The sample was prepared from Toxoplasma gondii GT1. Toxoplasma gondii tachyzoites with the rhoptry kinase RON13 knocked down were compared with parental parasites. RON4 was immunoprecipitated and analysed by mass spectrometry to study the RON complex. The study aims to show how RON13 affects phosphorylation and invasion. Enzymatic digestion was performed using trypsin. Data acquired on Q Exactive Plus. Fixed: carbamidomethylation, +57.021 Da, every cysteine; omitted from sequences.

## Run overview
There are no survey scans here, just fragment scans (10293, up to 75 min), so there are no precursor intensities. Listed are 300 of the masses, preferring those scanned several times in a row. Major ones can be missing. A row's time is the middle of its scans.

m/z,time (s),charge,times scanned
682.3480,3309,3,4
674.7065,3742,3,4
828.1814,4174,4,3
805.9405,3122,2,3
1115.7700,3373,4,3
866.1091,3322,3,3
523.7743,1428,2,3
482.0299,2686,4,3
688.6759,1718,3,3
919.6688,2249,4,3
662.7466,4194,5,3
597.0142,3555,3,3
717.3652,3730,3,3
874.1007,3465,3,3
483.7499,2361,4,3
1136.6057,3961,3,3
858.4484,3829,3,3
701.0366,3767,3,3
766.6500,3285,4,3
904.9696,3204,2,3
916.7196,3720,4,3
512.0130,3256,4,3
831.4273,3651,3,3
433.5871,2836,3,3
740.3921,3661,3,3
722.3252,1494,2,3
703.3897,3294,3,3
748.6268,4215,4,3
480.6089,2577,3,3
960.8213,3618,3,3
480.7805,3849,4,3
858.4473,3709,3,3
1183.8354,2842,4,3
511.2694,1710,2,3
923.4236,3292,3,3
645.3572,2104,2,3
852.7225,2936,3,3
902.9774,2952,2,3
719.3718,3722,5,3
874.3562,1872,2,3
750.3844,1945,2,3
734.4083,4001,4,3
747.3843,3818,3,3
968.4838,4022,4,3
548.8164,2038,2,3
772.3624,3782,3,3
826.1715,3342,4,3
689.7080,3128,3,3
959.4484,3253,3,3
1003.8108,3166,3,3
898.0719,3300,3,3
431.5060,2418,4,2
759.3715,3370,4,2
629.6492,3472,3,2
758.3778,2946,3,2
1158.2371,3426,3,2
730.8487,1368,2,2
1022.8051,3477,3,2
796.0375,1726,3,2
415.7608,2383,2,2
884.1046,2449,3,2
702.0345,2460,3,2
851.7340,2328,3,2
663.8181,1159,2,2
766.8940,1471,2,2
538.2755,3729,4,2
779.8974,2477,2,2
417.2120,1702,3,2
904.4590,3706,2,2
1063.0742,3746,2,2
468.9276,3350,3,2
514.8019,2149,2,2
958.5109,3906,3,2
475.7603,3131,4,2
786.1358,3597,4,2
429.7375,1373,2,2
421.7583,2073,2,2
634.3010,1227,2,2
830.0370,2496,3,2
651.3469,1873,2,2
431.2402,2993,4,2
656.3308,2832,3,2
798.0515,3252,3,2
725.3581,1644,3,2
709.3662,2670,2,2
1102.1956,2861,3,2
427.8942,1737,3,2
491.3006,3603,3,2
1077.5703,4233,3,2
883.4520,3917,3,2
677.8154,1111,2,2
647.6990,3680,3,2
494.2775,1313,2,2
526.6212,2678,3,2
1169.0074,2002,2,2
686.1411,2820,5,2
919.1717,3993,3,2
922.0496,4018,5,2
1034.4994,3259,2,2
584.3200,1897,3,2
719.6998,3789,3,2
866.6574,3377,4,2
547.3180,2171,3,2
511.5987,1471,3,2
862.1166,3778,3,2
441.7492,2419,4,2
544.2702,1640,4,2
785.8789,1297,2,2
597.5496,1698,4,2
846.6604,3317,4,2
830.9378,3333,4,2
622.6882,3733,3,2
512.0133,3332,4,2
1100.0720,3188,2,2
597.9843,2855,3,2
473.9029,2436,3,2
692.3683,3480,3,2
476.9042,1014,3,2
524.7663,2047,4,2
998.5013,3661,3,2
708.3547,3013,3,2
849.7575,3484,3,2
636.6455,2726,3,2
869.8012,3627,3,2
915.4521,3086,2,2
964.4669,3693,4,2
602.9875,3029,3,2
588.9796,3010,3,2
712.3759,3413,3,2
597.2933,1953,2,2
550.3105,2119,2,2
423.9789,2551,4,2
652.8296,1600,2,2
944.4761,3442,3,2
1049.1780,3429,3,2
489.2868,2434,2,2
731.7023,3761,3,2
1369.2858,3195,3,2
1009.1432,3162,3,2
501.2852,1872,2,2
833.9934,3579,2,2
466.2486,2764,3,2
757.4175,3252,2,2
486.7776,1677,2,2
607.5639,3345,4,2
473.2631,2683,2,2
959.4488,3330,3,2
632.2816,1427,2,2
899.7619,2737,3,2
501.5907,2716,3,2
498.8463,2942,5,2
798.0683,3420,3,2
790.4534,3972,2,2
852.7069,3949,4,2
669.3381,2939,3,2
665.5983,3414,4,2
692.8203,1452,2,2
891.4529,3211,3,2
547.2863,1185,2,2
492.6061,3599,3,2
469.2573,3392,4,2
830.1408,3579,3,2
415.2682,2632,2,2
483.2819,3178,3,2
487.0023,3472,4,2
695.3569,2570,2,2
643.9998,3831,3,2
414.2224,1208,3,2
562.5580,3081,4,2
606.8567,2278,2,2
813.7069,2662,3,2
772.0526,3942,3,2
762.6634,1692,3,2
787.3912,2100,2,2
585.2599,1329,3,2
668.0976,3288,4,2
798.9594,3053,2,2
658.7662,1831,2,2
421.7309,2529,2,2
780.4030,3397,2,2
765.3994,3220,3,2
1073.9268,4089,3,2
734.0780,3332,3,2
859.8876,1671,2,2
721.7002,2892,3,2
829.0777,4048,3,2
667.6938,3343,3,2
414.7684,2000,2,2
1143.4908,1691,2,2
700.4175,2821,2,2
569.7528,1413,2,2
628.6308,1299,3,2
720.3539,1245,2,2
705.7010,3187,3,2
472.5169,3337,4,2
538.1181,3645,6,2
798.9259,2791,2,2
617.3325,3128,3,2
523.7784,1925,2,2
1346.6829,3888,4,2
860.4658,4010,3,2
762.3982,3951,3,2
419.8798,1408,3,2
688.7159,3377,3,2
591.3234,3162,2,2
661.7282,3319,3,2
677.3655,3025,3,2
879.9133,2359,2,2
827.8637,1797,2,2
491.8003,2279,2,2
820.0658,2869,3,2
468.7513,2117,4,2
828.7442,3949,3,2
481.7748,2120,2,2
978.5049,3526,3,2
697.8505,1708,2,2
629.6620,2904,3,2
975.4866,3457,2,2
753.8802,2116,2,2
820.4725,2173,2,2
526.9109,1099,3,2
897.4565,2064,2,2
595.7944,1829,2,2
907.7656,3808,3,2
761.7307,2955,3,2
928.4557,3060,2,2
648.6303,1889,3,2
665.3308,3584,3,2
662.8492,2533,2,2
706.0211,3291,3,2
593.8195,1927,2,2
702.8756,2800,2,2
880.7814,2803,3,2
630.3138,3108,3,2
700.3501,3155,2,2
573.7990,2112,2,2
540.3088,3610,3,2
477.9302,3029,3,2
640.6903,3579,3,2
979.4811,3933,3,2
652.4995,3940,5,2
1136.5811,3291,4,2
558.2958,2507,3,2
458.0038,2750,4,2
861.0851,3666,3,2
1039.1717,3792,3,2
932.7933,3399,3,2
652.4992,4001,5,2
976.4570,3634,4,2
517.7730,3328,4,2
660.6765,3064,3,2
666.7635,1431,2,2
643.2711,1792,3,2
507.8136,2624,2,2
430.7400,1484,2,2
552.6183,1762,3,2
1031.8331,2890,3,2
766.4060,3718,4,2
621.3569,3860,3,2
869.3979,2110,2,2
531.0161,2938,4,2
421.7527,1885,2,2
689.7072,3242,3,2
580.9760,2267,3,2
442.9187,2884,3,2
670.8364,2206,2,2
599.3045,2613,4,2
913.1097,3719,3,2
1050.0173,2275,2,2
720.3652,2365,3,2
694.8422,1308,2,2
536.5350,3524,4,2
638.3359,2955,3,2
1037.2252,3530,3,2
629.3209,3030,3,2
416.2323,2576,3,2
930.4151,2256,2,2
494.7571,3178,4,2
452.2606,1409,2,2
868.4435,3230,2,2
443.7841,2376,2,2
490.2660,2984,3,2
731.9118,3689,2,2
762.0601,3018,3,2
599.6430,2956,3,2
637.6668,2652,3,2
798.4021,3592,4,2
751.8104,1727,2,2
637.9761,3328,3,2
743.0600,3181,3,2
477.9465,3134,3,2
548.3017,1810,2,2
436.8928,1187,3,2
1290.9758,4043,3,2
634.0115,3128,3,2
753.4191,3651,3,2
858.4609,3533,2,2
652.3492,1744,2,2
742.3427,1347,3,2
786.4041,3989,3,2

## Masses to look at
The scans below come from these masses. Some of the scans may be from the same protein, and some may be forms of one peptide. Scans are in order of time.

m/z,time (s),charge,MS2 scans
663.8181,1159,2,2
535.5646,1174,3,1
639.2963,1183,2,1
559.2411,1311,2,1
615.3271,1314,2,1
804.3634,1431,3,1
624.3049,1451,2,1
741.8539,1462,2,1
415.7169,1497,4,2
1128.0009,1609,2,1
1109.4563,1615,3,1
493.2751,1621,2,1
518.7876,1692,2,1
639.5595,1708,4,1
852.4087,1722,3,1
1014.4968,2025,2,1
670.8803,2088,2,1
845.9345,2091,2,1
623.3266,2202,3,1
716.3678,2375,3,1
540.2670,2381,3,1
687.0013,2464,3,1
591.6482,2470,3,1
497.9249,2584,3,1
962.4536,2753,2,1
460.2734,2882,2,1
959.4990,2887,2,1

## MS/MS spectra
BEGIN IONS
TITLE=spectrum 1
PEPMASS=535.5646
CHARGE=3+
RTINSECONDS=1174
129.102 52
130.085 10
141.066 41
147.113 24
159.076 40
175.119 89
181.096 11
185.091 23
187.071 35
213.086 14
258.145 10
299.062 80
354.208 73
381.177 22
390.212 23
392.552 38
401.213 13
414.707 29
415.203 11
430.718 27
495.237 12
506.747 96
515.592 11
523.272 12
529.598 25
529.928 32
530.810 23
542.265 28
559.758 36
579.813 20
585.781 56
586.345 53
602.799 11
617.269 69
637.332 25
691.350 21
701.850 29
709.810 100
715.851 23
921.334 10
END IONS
Top candidate: GEGQDEEEEVRGDR (confidence 0.90)
From: Putative polypeptide n-acetylgalactosaminyltransferase 12 (TGGT1_258770, A0A125YL07)
Annotation: {"175.119": "y1", "430.718": "y7^2+", "495.237": "y8^2+", "559.758": "y9^2+", "617.269": "y10^2+", "709.810": "y12^2+", "187.071": "b2", "159.076": "a2"}

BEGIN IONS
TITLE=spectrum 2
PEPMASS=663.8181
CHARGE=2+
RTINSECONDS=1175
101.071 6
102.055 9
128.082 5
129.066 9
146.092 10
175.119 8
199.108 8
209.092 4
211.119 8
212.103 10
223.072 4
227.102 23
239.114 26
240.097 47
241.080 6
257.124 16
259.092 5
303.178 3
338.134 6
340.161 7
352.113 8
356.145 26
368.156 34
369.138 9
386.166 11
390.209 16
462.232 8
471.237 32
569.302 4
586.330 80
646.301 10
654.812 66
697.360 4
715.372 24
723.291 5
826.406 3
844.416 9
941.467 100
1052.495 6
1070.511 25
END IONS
Top candidate: QQEPEEPVSQR (confidence 0.99)
From: Dense granule protein 2 (GRA2, P13404)
Annotation: {"175.119": "y1", "303.178": "y2", "390.209": "y3", "586.330": "y5", "715.372": "y6", "844.416": "y7", "941.467": "y8", "471.237": "y8^2+", "1070.511": "y9", "257.124": "b2", "386.166": "b3", "569.302": "y5-17", "697.360": "y6-18", "826.406": "y7-18", "462.232": "y8-18^2+", "1052.495": "y9-18", "239.114": "b2-18", "240.097": "b2-17", "368.156": "b3-18", "369.138": "b3-17", "723.291": "b6-18", "101.071": "a1", "654.812": "prec-18^2+", "199.108": "int. EP-28", "209.092": "int. EP-18", "227.102": "int. EP", "241.080": "int. EE-18", "259.092": "int. EE", "338.134": "int. EPE-18", "356.145": "int. EPE", "102.055": "imm E"}

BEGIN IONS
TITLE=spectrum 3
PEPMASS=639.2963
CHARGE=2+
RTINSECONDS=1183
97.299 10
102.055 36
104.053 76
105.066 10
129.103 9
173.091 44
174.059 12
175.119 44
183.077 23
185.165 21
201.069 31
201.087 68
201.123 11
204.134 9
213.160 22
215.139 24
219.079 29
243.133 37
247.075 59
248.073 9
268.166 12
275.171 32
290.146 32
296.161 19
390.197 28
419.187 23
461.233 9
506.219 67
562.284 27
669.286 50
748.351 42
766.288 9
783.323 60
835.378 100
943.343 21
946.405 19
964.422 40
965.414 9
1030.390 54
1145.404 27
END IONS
Top candidate: EALESGETADAGK (confidence 0.99)
From: Acetyltransferase, GNAT family protein (TGGT1_219250, S7V1L0)
Annotation: {"204.134": "y2", "275.171": "y3", "390.197": "y4", "461.233": "y5", "562.284": "y6", "748.351": "y8", "835.378": "y9", "964.422": "y10", "201.087": "b2", "129.103": "y1-18", "946.405": "y10-18", "183.077": "b2-18", "296.161": "b3-18", "102.055": "a1", "173.091": "a2"}
Looks chimeric with: MDSCNYSEDR [z=2] - y1 175.119, b2 247.075, y2 290.146, y3 419.187, y4 506.219, y5 669.286, y6 783.323, y8 1030.390

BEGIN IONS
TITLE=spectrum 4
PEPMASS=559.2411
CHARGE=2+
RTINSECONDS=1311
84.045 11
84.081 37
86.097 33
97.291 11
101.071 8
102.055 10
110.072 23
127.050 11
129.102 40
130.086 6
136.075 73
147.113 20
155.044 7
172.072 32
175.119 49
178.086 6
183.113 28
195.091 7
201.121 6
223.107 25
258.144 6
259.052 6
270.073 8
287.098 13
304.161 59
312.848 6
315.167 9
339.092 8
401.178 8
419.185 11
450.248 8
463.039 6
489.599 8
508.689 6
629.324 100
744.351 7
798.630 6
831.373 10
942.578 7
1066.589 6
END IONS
Top candidate: GNDSDPIDER (confidence 0.99)
From: RNA recognition motif-containing protein (TGGT1_304760, S7W2V6)
Annotation: {"175.119": "y1", "304.161": "y2", "419.185": "y3", "629.324": "y5", "315.167": "y5^2+", "744.351": "y6", "172.072": "b2", "287.098": "b3", "401.178": "y3-18", "155.044": "b2-17", "270.073": "b3-17", "84.045": "imm E-18", "86.097": "imm L/I", "102.055": "imm E"}

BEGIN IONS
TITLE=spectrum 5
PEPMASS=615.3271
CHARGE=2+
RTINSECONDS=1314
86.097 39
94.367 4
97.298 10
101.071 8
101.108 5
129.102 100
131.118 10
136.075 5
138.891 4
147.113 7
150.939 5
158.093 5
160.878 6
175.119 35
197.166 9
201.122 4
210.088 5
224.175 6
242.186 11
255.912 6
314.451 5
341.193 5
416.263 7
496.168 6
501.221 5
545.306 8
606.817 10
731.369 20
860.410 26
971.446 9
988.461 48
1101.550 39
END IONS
Top candidate: KLQEDAELQR (confidence 0.99)
From: Putative U2 small nuclear ribonucleoprotein family protein (TGGT1_205010, S7UUF2)
Annotation: {"175.119": "y1", "416.263": "y3", "545.306": "y4", "731.369": "y6", "860.410": "y7", "988.461": "y8", "1101.550": "y9", "242.186": "b2", "158.093": "y1-17", "971.446": "y8-17", "224.175": "b2-18", "101.108": "a1", "606.817": "prec-17^2+", "86.097": "imm L/I", "101.071": "imm Q"}

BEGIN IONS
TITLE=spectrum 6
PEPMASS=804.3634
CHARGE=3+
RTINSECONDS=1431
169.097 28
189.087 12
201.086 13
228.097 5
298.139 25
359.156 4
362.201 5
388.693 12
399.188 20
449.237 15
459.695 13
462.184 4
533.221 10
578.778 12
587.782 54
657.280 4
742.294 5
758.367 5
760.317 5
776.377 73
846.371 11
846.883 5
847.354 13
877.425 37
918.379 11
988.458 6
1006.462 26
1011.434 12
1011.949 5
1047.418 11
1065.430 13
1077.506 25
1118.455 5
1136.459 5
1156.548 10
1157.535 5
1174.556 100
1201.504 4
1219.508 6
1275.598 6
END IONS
Top candidate: TSGTDTGSASAEATPAETPTESGASK (confidence 0.90)
From: Uncharacterized protein (TGGT1_244250, S7UEL7)
Annotation: {"362.201": "y4", "449.237": "y5", "776.377": "y8", "388.693": "y8^2+", "877.425": "y9", "1006.462": "y10", "1077.506": "y11", "1174.556": "y12", "587.782": "y12^2+", "1275.598": "y13", "189.087": "b2", "462.184": "b5", "1065.430": "b12", "1136.459": "b13", "758.367": "y8-18", "988.458": "y10-18", "1156.548": "y12-18", "1157.535": "y12-17", "578.778": "y12-18^2+", "228.097": "b3-18", "760.317": "b9-18", "918.379": "b11-18", "1047.418": "b12-18", "1118.455": "b13-18", "1219.508": "b14-18", "169.097": "int. PA", "201.086": "int. AE", "298.139": "int. PAE", "359.156": "int. ASAE", "399.188": "int. EATP"}

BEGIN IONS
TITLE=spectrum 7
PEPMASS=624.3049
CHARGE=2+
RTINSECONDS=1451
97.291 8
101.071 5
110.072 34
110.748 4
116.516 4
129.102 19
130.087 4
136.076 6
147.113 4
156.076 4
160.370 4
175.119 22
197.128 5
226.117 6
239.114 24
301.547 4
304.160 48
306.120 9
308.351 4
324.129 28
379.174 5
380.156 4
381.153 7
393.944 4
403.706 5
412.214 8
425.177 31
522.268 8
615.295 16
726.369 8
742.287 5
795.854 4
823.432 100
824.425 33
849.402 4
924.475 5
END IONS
Top candidate: GEHTPPLPDER (confidence 0.99)
From: Dense granule protein 2 (GRA2, P13404)
Annotation: {"175.119": "y1", "304.160": "y2", "726.369": "y6", "823.432": "y7", "412.214": "y7^2+", "924.475": "y8", "324.129": "b3", "425.177": "b4", "403.706": "y7-17^2+", "522.268": "y9-18^2+", "306.120": "b3-18", "615.295": "prec-18^2+", "239.114": "int. HT", "110.072": "imm H"}

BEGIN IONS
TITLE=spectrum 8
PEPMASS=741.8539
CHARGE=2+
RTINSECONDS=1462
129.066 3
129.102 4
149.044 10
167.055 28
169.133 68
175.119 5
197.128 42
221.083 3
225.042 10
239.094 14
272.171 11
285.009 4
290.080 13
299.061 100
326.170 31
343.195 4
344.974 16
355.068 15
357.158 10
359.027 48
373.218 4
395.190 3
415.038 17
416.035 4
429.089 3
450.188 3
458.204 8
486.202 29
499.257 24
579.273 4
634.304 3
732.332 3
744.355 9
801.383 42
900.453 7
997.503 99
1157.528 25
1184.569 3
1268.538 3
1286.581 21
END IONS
Top candidate: PVECPVGGGQETPR (confidence 0.99)
From: Putative polypeptide n-acetylgalactosaminyltransferase 12 (TGGT1_258770, A0A125YL07)
Annotation: {"175.119": "y1", "272.171": "y2", "373.218": "y3", "744.355": "y7", "801.383": "y8", "900.453": "y9", "997.503": "y10", "499.257": "y10^2+", "1157.528": "y11", "579.273": "y11^2+", "1286.581": "y12", "197.128": "b2", "326.170": "b3", "486.202": "b4", "169.133": "a2", "458.204": "a4", "290.080": "int. EC", "357.158": "int. CPV"}

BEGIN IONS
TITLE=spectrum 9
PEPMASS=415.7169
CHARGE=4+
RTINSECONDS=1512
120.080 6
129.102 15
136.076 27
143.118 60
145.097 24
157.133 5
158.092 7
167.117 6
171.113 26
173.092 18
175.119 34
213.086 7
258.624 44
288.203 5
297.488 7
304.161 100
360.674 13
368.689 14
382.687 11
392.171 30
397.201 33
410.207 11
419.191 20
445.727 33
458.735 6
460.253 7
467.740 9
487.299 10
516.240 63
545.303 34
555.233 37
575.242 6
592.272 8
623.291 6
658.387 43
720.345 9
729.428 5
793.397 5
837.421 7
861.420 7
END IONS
Against scan 7, the neutral mass is about 412.24 Da heavier. Recurring here: that scan's y1 and y2. Moved by the same mass: scan 7's b4 to 837.421 (b9 here).
Top candidate: AVGGKGEHTPPLPDER (confidence 0.99)
From: Dense granule protein 2 (GRA2, P13404)
Annotation: {"175.119": "y1", "304.161": "y2", "419.191": "y3", "516.240": "y4", "258.624": "y4^2+", "171.113": "b2", "368.689": "b8^2+", "837.421": "b9", "467.740": "b10^2+", "158.092": "y1-17", "410.207": "b9-18^2+", "458.735": "b10-18^2+", "143.118": "a2", "213.086": "int. PD"}

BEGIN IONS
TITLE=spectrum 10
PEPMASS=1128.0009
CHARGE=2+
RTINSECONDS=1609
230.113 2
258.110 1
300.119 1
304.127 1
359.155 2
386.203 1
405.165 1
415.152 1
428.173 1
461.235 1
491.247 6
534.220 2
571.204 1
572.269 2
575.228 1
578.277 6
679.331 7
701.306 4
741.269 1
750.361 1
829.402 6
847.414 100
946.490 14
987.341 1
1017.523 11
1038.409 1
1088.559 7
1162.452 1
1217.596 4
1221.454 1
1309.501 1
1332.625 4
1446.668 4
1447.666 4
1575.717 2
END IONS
Top candidate: FSSETQENDEAAVPATSSQEK (confidence 0.99)
From: Uncharacterized protein (TGGT1_244250, S7UEL7)
Annotation: {"491.247": "y4", "578.277": "y5", "679.331": "y6", "750.361": "y7", "847.414": "y8", "946.490": "y9", "1017.523": "y10", "1088.559": "y11", "1217.596": "y12", "1332.625": "y13", "1446.668": "y14", "1575.717": "y15", "1038.409": "b9", "1309.501": "b12", "386.203": "y3-18", "829.402": "y8-18", "304.127": "b3-18", "534.220": "b5-18", "1221.454": "b11-17", "230.113": "int. TQ", "258.110": "int. QE", "359.155": "int. ETQ", "572.269": "int. PATSSQ", "1447.666": "y14 isotope"}

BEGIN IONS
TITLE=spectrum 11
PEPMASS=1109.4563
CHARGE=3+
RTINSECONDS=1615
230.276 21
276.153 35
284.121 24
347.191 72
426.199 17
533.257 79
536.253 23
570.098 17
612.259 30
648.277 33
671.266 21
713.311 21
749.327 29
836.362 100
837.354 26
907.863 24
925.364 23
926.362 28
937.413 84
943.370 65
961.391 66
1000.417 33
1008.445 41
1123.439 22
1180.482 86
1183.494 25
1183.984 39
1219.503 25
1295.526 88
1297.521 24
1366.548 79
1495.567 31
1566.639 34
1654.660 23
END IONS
Top candidate: TASGGDAENSAPEGAAGETSAEADGDATSTDGEAEK (confidence 0.90)
From: Uncharacterized protein (TGGT1_244250, S7UEL7)
Annotation: {"276.153": "y2", "347.191": "y3", "533.257": "y5", "648.277": "y6", "749.327": "y7", "836.362": "y8", "937.413": "y9", "1008.445": "y10", "1180.482": "y12", "1295.526": "y13", "1366.548": "y14", "1566.639": "y16", "1183.494": "y25^2+", "961.391": "b11", "671.266": "b8-18", "943.370": "b11-18", "1297.521": "b15-18", "426.199": "int. PEGAA"}

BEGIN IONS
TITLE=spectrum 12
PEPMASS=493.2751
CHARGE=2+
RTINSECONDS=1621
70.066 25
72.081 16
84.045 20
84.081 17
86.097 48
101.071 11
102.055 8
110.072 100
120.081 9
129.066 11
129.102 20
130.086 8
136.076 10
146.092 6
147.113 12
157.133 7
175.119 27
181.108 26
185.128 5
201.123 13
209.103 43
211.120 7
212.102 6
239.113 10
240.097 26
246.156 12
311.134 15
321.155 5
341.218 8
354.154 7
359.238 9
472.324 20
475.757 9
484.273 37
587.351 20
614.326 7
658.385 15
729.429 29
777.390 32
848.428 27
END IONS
Top candidate: QQAADLIAR (confidence 0.99)
From: Putative U2 small nuclear ribonucleoprotein family protein (TGGT1_205010, S7UUF2)
Annotation: {"175.119": "y1", "246.156": "y2", "359.238": "y3", "472.324": "y4", "587.351": "y5", "658.385": "y6", "729.429": "y7", "239.113": "b2-18", "240.097": "b2-17", "311.134": "b3-17", "101.071": "a1", "484.273": "prec-18^2+", "84.045": "imm Q-17", "86.097": "imm L/I"}

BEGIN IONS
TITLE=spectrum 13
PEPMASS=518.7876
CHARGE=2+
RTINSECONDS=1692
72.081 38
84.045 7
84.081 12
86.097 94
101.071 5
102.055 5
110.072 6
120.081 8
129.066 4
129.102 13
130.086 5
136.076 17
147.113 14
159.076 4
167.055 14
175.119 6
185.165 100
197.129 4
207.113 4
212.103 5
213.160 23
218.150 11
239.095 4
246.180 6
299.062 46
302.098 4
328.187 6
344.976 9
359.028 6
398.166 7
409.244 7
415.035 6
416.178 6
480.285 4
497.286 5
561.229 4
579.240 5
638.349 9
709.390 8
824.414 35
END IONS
Top candidate: LVDAGTAYVK (confidence 0.99)
From: Acyltransferase domain-containing protein (TGGT1_240860, A0A125YWP8)
Annotation: {"147.113": "y1", "246.180": "y2", "409.244": "y3", "480.285": "y4", "638.349": "y6", "709.390": "y7", "824.414": "y8", "213.160": "b2", "328.187": "b3", "129.102": "y1-18", "130.086": "y1-17", "185.165": "a2", "101.071": "int. AG-28", "129.066": "int. AG", "159.076": "int. GT", "72.081": "imm V", "84.081": "imm K-17", "86.097": "imm L/I", "136.076": "imm Y"}

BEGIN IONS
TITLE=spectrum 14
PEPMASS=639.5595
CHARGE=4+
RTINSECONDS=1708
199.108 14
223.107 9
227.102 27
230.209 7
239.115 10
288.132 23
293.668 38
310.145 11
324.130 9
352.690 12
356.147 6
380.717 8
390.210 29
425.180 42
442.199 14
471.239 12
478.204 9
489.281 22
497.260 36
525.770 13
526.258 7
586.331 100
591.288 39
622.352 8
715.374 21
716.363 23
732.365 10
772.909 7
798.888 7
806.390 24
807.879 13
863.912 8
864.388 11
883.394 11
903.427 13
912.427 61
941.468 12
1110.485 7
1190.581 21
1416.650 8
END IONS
Compared with scan 2, this peptide measures about 1228.59 Da heavier. The peaks in common include scan 2's y3, y5, y6, y8 and y8^2+.
Top candidate: GEHTPPLPDERQQEPEEPVSQR (confidence 0.99)
From: Dense granule protein 2 (GRA2, P13404)
Annotation: {"390.210": "y3", "489.281": "y4", "586.331": "y5", "293.668": "y5^2+", "715.374": "y6", "941.468": "y8", "471.239": "y8^2+", "806.390": "y13^2+", "863.912": "y14^2+", "912.427": "y15^2+", "324.130": "b3", "425.180": "b4", "310.145": "b6^2+", "732.365": "b7", "807.879": "b14^2+", "903.427": "y15-18^2+", "199.108": "int. TP", "227.102": "int. EP", "239.115": "int. HT", "356.147": "int. EPE"}

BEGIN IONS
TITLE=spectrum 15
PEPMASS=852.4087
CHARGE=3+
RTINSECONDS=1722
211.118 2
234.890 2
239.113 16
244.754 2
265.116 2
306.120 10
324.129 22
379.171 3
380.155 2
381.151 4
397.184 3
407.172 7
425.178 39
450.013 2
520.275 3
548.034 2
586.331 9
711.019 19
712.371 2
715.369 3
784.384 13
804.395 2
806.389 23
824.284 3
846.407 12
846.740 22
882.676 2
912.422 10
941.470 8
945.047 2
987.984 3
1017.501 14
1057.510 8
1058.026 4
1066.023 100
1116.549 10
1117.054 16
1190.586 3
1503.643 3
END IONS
The same neutral mass as scan 14, at another charge and at about the same time. Recurring here: scan 14's b3, b4, y5, y6, y8, y13^2+ and y15^2+.
Top candidate: GEHTPPLPDERQQEPEEPVSQR (confidence 0.90)
From: Dense granule protein 2 (GRA2, P13404)
Annotation: {"586.331": "y5", "715.369": "y6", "941.470": "y8", "806.389": "y13^2+", "912.422": "y15^2+", "1017.501": "y17^2+", "1066.023": "y18^2+", "1116.549": "y19^2+", "324.129": "b3", "425.178": "b4", "1057.510": "y18-17^2+", "306.120": "b3-18", "407.172": "b4-18", "397.184": "a4", "846.407": "prec-18^3+", "846.740": "prec-17^3+", "211.118": "int. HT-28", "239.113": "int. HT", "520.275": "int. PPLPD", "1117.054": "y19^2+ isotope"}

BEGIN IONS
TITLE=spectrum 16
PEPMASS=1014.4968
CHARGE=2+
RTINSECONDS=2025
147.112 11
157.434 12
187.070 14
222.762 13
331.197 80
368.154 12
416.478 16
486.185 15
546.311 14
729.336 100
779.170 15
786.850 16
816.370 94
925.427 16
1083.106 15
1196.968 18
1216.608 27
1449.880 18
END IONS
Top candidate: LGEQQQQSLSISPADDPSK (confidence 0.90)
From: Vacuolar transporter chaperone VTC2 (TGGT1_298630, S7ULP3)
Annotation: {"147.112": "y1", "331.197": "y3", "729.336": "y7", "816.370": "y8", "1216.608": "y12", "187.070": "int. GE"}

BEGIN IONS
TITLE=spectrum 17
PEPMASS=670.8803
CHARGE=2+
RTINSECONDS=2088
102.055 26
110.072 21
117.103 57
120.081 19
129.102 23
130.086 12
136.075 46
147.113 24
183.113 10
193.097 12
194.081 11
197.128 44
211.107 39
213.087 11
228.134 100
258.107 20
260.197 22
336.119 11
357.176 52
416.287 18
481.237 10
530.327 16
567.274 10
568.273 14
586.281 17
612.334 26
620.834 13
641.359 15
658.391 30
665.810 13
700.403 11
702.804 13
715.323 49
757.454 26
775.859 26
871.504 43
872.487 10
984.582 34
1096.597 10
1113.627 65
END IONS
Top candidate: VQELNVQNGVLK (confidence 0.99)
From: Putative U2 small nuclear ribonucleoprotein family protein (TGGT1_205010, S7UUF2)
Annotation: {"147.113": "y1", "260.197": "y2", "416.287": "y4", "530.327": "y5", "658.391": "y6", "757.454": "y7", "871.504": "y8", "984.582": "y9", "1113.627": "y10", "228.134": "b2", "357.176": "b3", "129.102": "y1-18", "130.086": "y1-17", "641.359": "y6-17", "1096.597": "y10-17", "612.334": "y11-18^2+", "211.107": "b2-17", "567.274": "b5-17", "258.107": "int. QE", "102.055": "imm E"}

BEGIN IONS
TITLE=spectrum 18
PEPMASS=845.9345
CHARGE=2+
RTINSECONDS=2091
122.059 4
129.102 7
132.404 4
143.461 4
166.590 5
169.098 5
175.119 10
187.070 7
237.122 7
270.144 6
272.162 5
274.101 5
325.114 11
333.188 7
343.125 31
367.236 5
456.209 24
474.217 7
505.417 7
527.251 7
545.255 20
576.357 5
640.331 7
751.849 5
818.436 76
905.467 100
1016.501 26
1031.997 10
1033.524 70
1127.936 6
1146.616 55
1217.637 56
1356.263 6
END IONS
Top candidate: ADSSIALQSPSSTIASR (confidence 0.99)
From: Acetyltransferase, GNAT family protein (TGGT1_219250, S7V1L0)
Annotation: {"175.119": "y1", "333.188": "y3", "818.436": "y8", "905.467": "y9", "1033.524": "y10", "1146.616": "y11", "1217.637": "y12", "187.070": "b2", "274.101": "b3", "474.217": "b5", "545.255": "b6", "1016.501": "y10-17", "343.125": "b4-18", "456.209": "b5-18", "527.251": "b6-18", "640.331": "b7-18", "272.162": "int. SIA"}

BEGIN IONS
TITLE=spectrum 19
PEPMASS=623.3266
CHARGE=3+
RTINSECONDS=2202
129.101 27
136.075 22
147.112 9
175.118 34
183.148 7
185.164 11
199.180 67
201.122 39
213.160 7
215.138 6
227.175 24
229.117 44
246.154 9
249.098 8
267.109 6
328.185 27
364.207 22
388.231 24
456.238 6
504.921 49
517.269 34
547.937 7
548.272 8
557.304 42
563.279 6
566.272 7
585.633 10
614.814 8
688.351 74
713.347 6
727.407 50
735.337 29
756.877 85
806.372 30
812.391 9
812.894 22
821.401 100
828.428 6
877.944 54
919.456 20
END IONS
Top candidate: ILEHFDRETPLEAAAR (confidence 0.99)
From: Uncharacterized protein (TGGT1_244250, S7UEL7)
Annotation: {"175.118": "y1", "246.154": "y2", "388.231": "y4", "517.269": "y5", "727.407": "y7", "364.207": "y7^2+", "557.304": "y10^2+", "614.814": "y11^2+", "688.351": "y12^2+", "756.877": "y13^2+", "504.921": "y13^3+", "821.401": "y14^2+", "547.937": "y14^3+", "877.944": "y15^2+", "585.633": "y15^3+", "227.175": "b2", "456.238": "b7^2+", "812.391": "y14-18^2+", "812.894": "y14-17^2+", "199.180": "a2", "249.098": "int. EH-18", "267.109": "int. EH", "548.272": "y14^3+ isotope"}

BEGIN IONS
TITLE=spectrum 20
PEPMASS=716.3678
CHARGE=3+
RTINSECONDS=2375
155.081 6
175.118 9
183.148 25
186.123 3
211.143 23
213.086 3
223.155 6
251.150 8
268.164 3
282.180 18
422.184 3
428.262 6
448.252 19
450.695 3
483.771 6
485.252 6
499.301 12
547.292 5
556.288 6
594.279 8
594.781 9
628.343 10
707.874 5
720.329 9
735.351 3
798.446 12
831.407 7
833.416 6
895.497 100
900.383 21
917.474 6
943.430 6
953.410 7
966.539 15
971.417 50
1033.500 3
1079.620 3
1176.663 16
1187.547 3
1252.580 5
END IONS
Top candidate: HIYAADDGGAPLAPGLEAGPVR (confidence 0.99)
From: RNA recognition motif-containing protein (TGGT1_304760, S7W2V6)
Annotation: {"175.118": "y1", "186.123": "y3^2+", "428.262": "y4", "499.301": "y5", "628.343": "y6", "798.446": "y8", "895.497": "y9", "448.252": "y9^2+", "966.539": "y10", "483.771": "y10^2+", "1079.620": "y11", "1176.663": "y12", "251.150": "b2", "485.252": "b4", "556.288": "b5", "422.184": "b8^2+", "900.383": "b9", "450.695": "b9^2+", "971.417": "b10", "1252.580": "b13", "953.410": "b10-18", "223.155": "a2", "943.430": "a10", "155.081": "int. PG", "183.148": "int. PL-28", "211.143": "int. PL", "268.164": "int. PGL", "282.180": "int. APL"}

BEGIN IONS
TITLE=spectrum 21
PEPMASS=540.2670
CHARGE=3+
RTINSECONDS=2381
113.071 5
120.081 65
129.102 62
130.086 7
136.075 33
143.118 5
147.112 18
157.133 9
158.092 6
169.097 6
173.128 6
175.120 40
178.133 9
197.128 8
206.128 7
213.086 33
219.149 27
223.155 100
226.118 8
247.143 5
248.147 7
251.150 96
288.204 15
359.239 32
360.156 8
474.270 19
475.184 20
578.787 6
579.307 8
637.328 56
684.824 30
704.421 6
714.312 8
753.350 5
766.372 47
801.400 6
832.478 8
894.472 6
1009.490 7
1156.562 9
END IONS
Top candidate: HLPDFDKEYDAIR (confidence 0.99)
From: Redoxin domain-containing protein (TGGT1_286630, S7VWS3)
Annotation: {"175.120": "y1", "288.204": "y2", "359.239": "y3", "474.270": "y4", "637.328": "y5", "766.372": "y6", "894.472": "y7", "1009.490": "y8", "1156.562": "y9", "578.787": "y9^2+", "684.824": "y11^2+", "251.150": "b2", "158.092": "y1-17", "223.155": "a2", "213.086": "int. PD", "360.156": "int. PDF", "475.184": "int. PDFD", "120.081": "imm F", "136.075": "imm Y"}

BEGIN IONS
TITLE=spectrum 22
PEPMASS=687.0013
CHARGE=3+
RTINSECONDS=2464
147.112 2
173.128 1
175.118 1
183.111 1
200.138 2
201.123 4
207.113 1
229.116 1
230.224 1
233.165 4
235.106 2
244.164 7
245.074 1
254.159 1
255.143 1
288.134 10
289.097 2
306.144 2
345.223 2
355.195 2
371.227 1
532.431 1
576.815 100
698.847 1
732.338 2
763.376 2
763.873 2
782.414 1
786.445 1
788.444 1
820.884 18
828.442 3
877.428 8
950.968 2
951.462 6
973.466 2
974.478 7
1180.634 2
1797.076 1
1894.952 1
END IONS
Top candidate: ASFLDEEDPRAPPTFGGPR (confidence 0.99)
From: RNA recognition motif-containing protein (TGGT1_304760, S7W2V6)
Annotation: {"175.118": "y1", "828.442": "y8", "576.815": "y11^2+", "698.847": "y13^2+", "763.376": "y14^2+", "820.884": "y15^2+", "877.428": "y16^2+", "950.968": "y17^2+", "306.144": "b3", "763.873": "b14^2+", "254.159": "y2-18", "255.143": "y2-17", "288.134": "b3-18", "201.123": "int. LD-28", "207.113": "int. SF-28", "229.116": "int. LD", "235.106": "int. SF"}

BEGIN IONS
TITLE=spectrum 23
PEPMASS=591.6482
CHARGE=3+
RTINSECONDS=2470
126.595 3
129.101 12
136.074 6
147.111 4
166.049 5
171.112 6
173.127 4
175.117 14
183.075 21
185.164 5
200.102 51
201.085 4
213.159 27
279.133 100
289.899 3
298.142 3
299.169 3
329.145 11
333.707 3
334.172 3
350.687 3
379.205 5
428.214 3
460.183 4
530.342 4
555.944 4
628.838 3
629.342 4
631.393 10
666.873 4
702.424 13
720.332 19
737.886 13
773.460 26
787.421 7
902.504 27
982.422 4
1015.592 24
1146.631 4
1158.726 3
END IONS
Top candidate: AQVAEQMLEAATLNKR (confidence 0.99)
From: Uncharacterized protein (TGGT1_244250, S7UEL7)
Annotation: {"175.117": "y1", "530.342": "y4", "631.393": "y5", "702.424": "y6", "773.460": "y7", "902.504": "y8", "1015.592": "y9", "1146.631": "y10", "737.886": "y13^2+", "787.421": "y14^2+", "200.102": "b2", "299.169": "b3", "628.838": "y11-18^2+", "629.342": "y11-17^2+", "183.075": "b2-17", "171.112": "int. VA", "201.085": "int. AE", "329.145": "int. AEQ", "428.214": "int. QVAE", "460.183": "int. AEQM"}

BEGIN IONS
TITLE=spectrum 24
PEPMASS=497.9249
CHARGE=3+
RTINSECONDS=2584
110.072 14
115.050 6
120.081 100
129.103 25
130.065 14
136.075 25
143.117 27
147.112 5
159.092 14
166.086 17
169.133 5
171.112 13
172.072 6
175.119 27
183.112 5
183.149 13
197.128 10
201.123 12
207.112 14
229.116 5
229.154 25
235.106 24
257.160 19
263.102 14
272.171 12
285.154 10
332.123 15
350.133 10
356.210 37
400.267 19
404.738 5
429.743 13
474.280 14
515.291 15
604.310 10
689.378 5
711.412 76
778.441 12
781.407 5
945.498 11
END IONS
Top candidate: GGGLDFSFPVDKPR (confidence 0.99)
From: RNA recognition motif-containing protein (TGGT1_304760, S7W2V6)
Annotation: {"175.119": "y1", "272.171": "y2", "400.267": "y3", "515.291": "y4", "711.412": "y6", "356.210": "y6^2+", "429.743": "y7^2+", "945.498": "y8", "604.310": "y10^2+", "115.050": "b2", "172.072": "b3", "285.154": "b4", "257.160": "a4", "143.117": "int. GL-28", "169.133": "int. PV-28", "171.112": "int. GL", "197.128": "int. PV", "201.123": "int. LD-28", "207.112": "int. FS-28", "229.116": "int. LD", "235.106": "int. FS", "263.102": "int. DF", "332.123": "int. DFS-18", "350.133": "int. DFS", "120.081": "imm F"}

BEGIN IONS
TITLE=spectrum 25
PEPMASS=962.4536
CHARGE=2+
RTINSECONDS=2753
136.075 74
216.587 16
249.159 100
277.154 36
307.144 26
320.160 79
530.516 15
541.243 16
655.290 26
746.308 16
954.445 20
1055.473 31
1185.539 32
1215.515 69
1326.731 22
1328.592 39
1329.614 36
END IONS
Top candidate: YIYGVICTGELNYACK (confidence 0.99)
From: Uncharacterized protein (TGGT1_244250, S7UEL7)
Annotation: {"307.144": "y2", "541.243": "y4", "655.290": "y5", "954.445": "y8", "1055.473": "y9", "1215.515": "y10", "1328.592": "y11", "277.154": "b2", "249.159": "a2", "320.160": "int. YGV", "136.075": "imm Y"}

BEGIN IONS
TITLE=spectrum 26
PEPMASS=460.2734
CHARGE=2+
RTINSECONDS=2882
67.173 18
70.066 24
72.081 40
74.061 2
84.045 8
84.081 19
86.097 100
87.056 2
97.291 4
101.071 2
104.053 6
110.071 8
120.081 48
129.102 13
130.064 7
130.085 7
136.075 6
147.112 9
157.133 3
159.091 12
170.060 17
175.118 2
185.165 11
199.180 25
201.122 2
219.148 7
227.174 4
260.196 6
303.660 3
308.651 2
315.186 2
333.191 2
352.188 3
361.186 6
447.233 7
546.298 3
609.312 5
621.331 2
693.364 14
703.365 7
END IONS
Top candidate: LLFVNWK (confidence 0.95)
From: Putative polypeptide n-acetylgalactosaminyltransferase 12 (TGGT1_258770, A0A125YL07)
Annotation: {"147.112": "y1", "333.191": "y2", "447.233": "y3", "546.298": "y4", "693.364": "y5", "227.174": "b2", "129.102": "y1-18", "130.085": "y1-17", "199.180": "a2", "361.186": "int. FVN", "72.081": "imm V", "84.081": "imm K-17", "86.097": "imm L/I", "87.056": "imm N", "120.081": "imm F", "159.091": "imm W"}

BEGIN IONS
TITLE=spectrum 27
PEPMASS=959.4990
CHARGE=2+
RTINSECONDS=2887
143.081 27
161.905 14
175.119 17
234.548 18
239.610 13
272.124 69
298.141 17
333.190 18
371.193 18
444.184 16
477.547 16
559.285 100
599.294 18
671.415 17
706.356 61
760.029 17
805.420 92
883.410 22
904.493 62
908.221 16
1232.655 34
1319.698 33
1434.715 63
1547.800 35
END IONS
Top candidate: AAEVLDSGSALVVFPEGTR (confidence 0.99)
From: Acyltransferase domain-containing protein (TGGT1_240860, A0A125YWP8)
Annotation: {"175.119": "y1", "333.190": "y3", "559.285": "y5", "706.356": "y6", "805.420": "y7", "904.493": "y8", "1232.655": "y12", "1319.698": "y13", "1434.715": "y14", "1547.800": "y15", "143.081": "b2", "272.124": "b3", "371.193": "b4", "599.294": "b6", "883.410": "b10-18"}

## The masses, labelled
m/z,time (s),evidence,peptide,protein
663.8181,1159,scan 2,QQEPEEPVSQR,GRA2
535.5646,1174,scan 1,GEGQDEEEEVRGDR,Putative polypeptide n-acetylgalactosaminyltransferase 12 (A0A125YL07)
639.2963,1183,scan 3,EALESGETADAGK,"Acetyltransferase, GNAT family protein (S7V1L0)"
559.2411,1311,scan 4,GNDSDPIDER,RNA recognition motif-containing protein (S7W2V6)
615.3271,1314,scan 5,KLQEDAELQR,Putative U2 small nuclear ribonucleoprotein family protein (S7UUF2)
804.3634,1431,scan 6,TSGTDTGSASAEATPAETPTESGASK,Uncharacterized protein (S7UEL7)
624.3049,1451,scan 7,GEHTPPLPDER,GRA2
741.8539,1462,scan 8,PVECPVGGGQETPR,Putative polypeptide n-acetylgalactosaminyltransferase 12 (A0A125YL07)
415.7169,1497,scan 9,AVGGKGEHTPPLPDER,GRA2
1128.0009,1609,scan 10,FSSETQENDEAAVPATSSQEK,Uncharacterized protein (S7UEL7)
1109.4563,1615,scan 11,TASGGDAENSAPEGAAGETSAEADGDATSTDGEAEK,Uncharacterized protein (S7UEL7)
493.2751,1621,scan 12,QQAADLIAR,Putative U2 small nuclear ribonucleoprotein family protein (S7UUF2)
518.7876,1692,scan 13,LVDAGTAYVK,Acyltransferase domain-containing protein (A0A125YWP8)
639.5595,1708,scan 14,GEHTPPLPDERQQEPEEPVSQR,GRA2
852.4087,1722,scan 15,GEHTPPLPDERQQEPEEPVSQR,GRA2
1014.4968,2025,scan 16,LGEQQQQSLSISPADDPSK,Vacuolar transporter chaperone VTC2 (S7ULP3)
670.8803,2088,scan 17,VQELNVQNGVLK,Putative U2 small nuclear ribonucleoprotein family protein (S7UUF2)
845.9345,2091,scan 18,ADSSIALQSPSSTIASR,"Acetyltransferase, GNAT family protein (S7V1L0)"
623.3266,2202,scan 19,ILEHFDRETPLEAAAR,Uncharacterized protein (S7UEL7)
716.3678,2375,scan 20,HIYAADDGGAPLAPGLEAGPVR,RNA recognition motif-containing protein (S7W2V6)
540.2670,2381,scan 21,HLPDFDKEYDAIR,Redoxin domain-containing protein (S7VWS3)
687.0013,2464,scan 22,ASFLDEEDPRAPPTFGGPR,RNA recognition motif-containing protein (S7W2V6)
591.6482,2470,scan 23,AQVAEQMLEAATLNKR,Uncharacterized protein (S7UEL7)
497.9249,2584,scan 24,GGGLDFSFPVDKPR,RNA recognition motif-containing protein (S7W2V6)
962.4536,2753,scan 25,YIYGVICTGELNYACK,Uncharacterized protein (S7UEL7)
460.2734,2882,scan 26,LLFVNWK,Putative polypeptide n-acetylgalactosaminyltransferase 12 (A0A125YL07)
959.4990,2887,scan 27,AAEVLDSGSALVVFPEGTR,Acyltransferase domain-containing protein (A0A125YWP8)

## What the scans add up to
- Scans 1, 8 and 26: 3 peptides of Putative polypeptide n-acetylgalactosaminyltransferase 12 (TGGT1_258770, A0A125YL07). These scans cover residues 2-15, 608-614 and 634-647 of its 692 residues.
- Scans 2, 7, 9, 14 and 15: 4 peptides of Dense granule protein 2 (GRA2, P13404). These scans cover residues 48-74 of its 185 residues.
- Scans 3 and 18: 2 peptides of Acetyltransferase, GNAT family protein (TGGT1_219250, S7V1L0). These scans cover residues 143-159 and 684-696 of its 823 residues.
- Scans 4, 20, 22 and 24: 4 peptides of RNA recognition motif-containing protein (TGGT1_304760, S7W2V6). These scans cover residues 167-176, 441-459 and 968-1003 of its 1335 residues.
- Scans 5, 12 and 17: 3 peptides of Putative U2 small nuclear ribonucleoprotein family protein (TGGT1_205010, S7UUF2). These scans cover residues 164-173, 1031-1039 and 1220-1231 of its 1386 residues.
- Scans 6, 10, 11, 19, 23 and 25: 6 peptides of Uncharacterized protein (TGGT1_244250, S7UEL7). These scans cover residues 180-195, 221-273 and 495-556 of its 616 residues.
- Scans 13 and 27: 2 peptides of Acyltransferase domain-containing protein (TGGT1_240860, A0A125YWP8). These scans cover residues 159-177 and 220-229 of its 281 residues.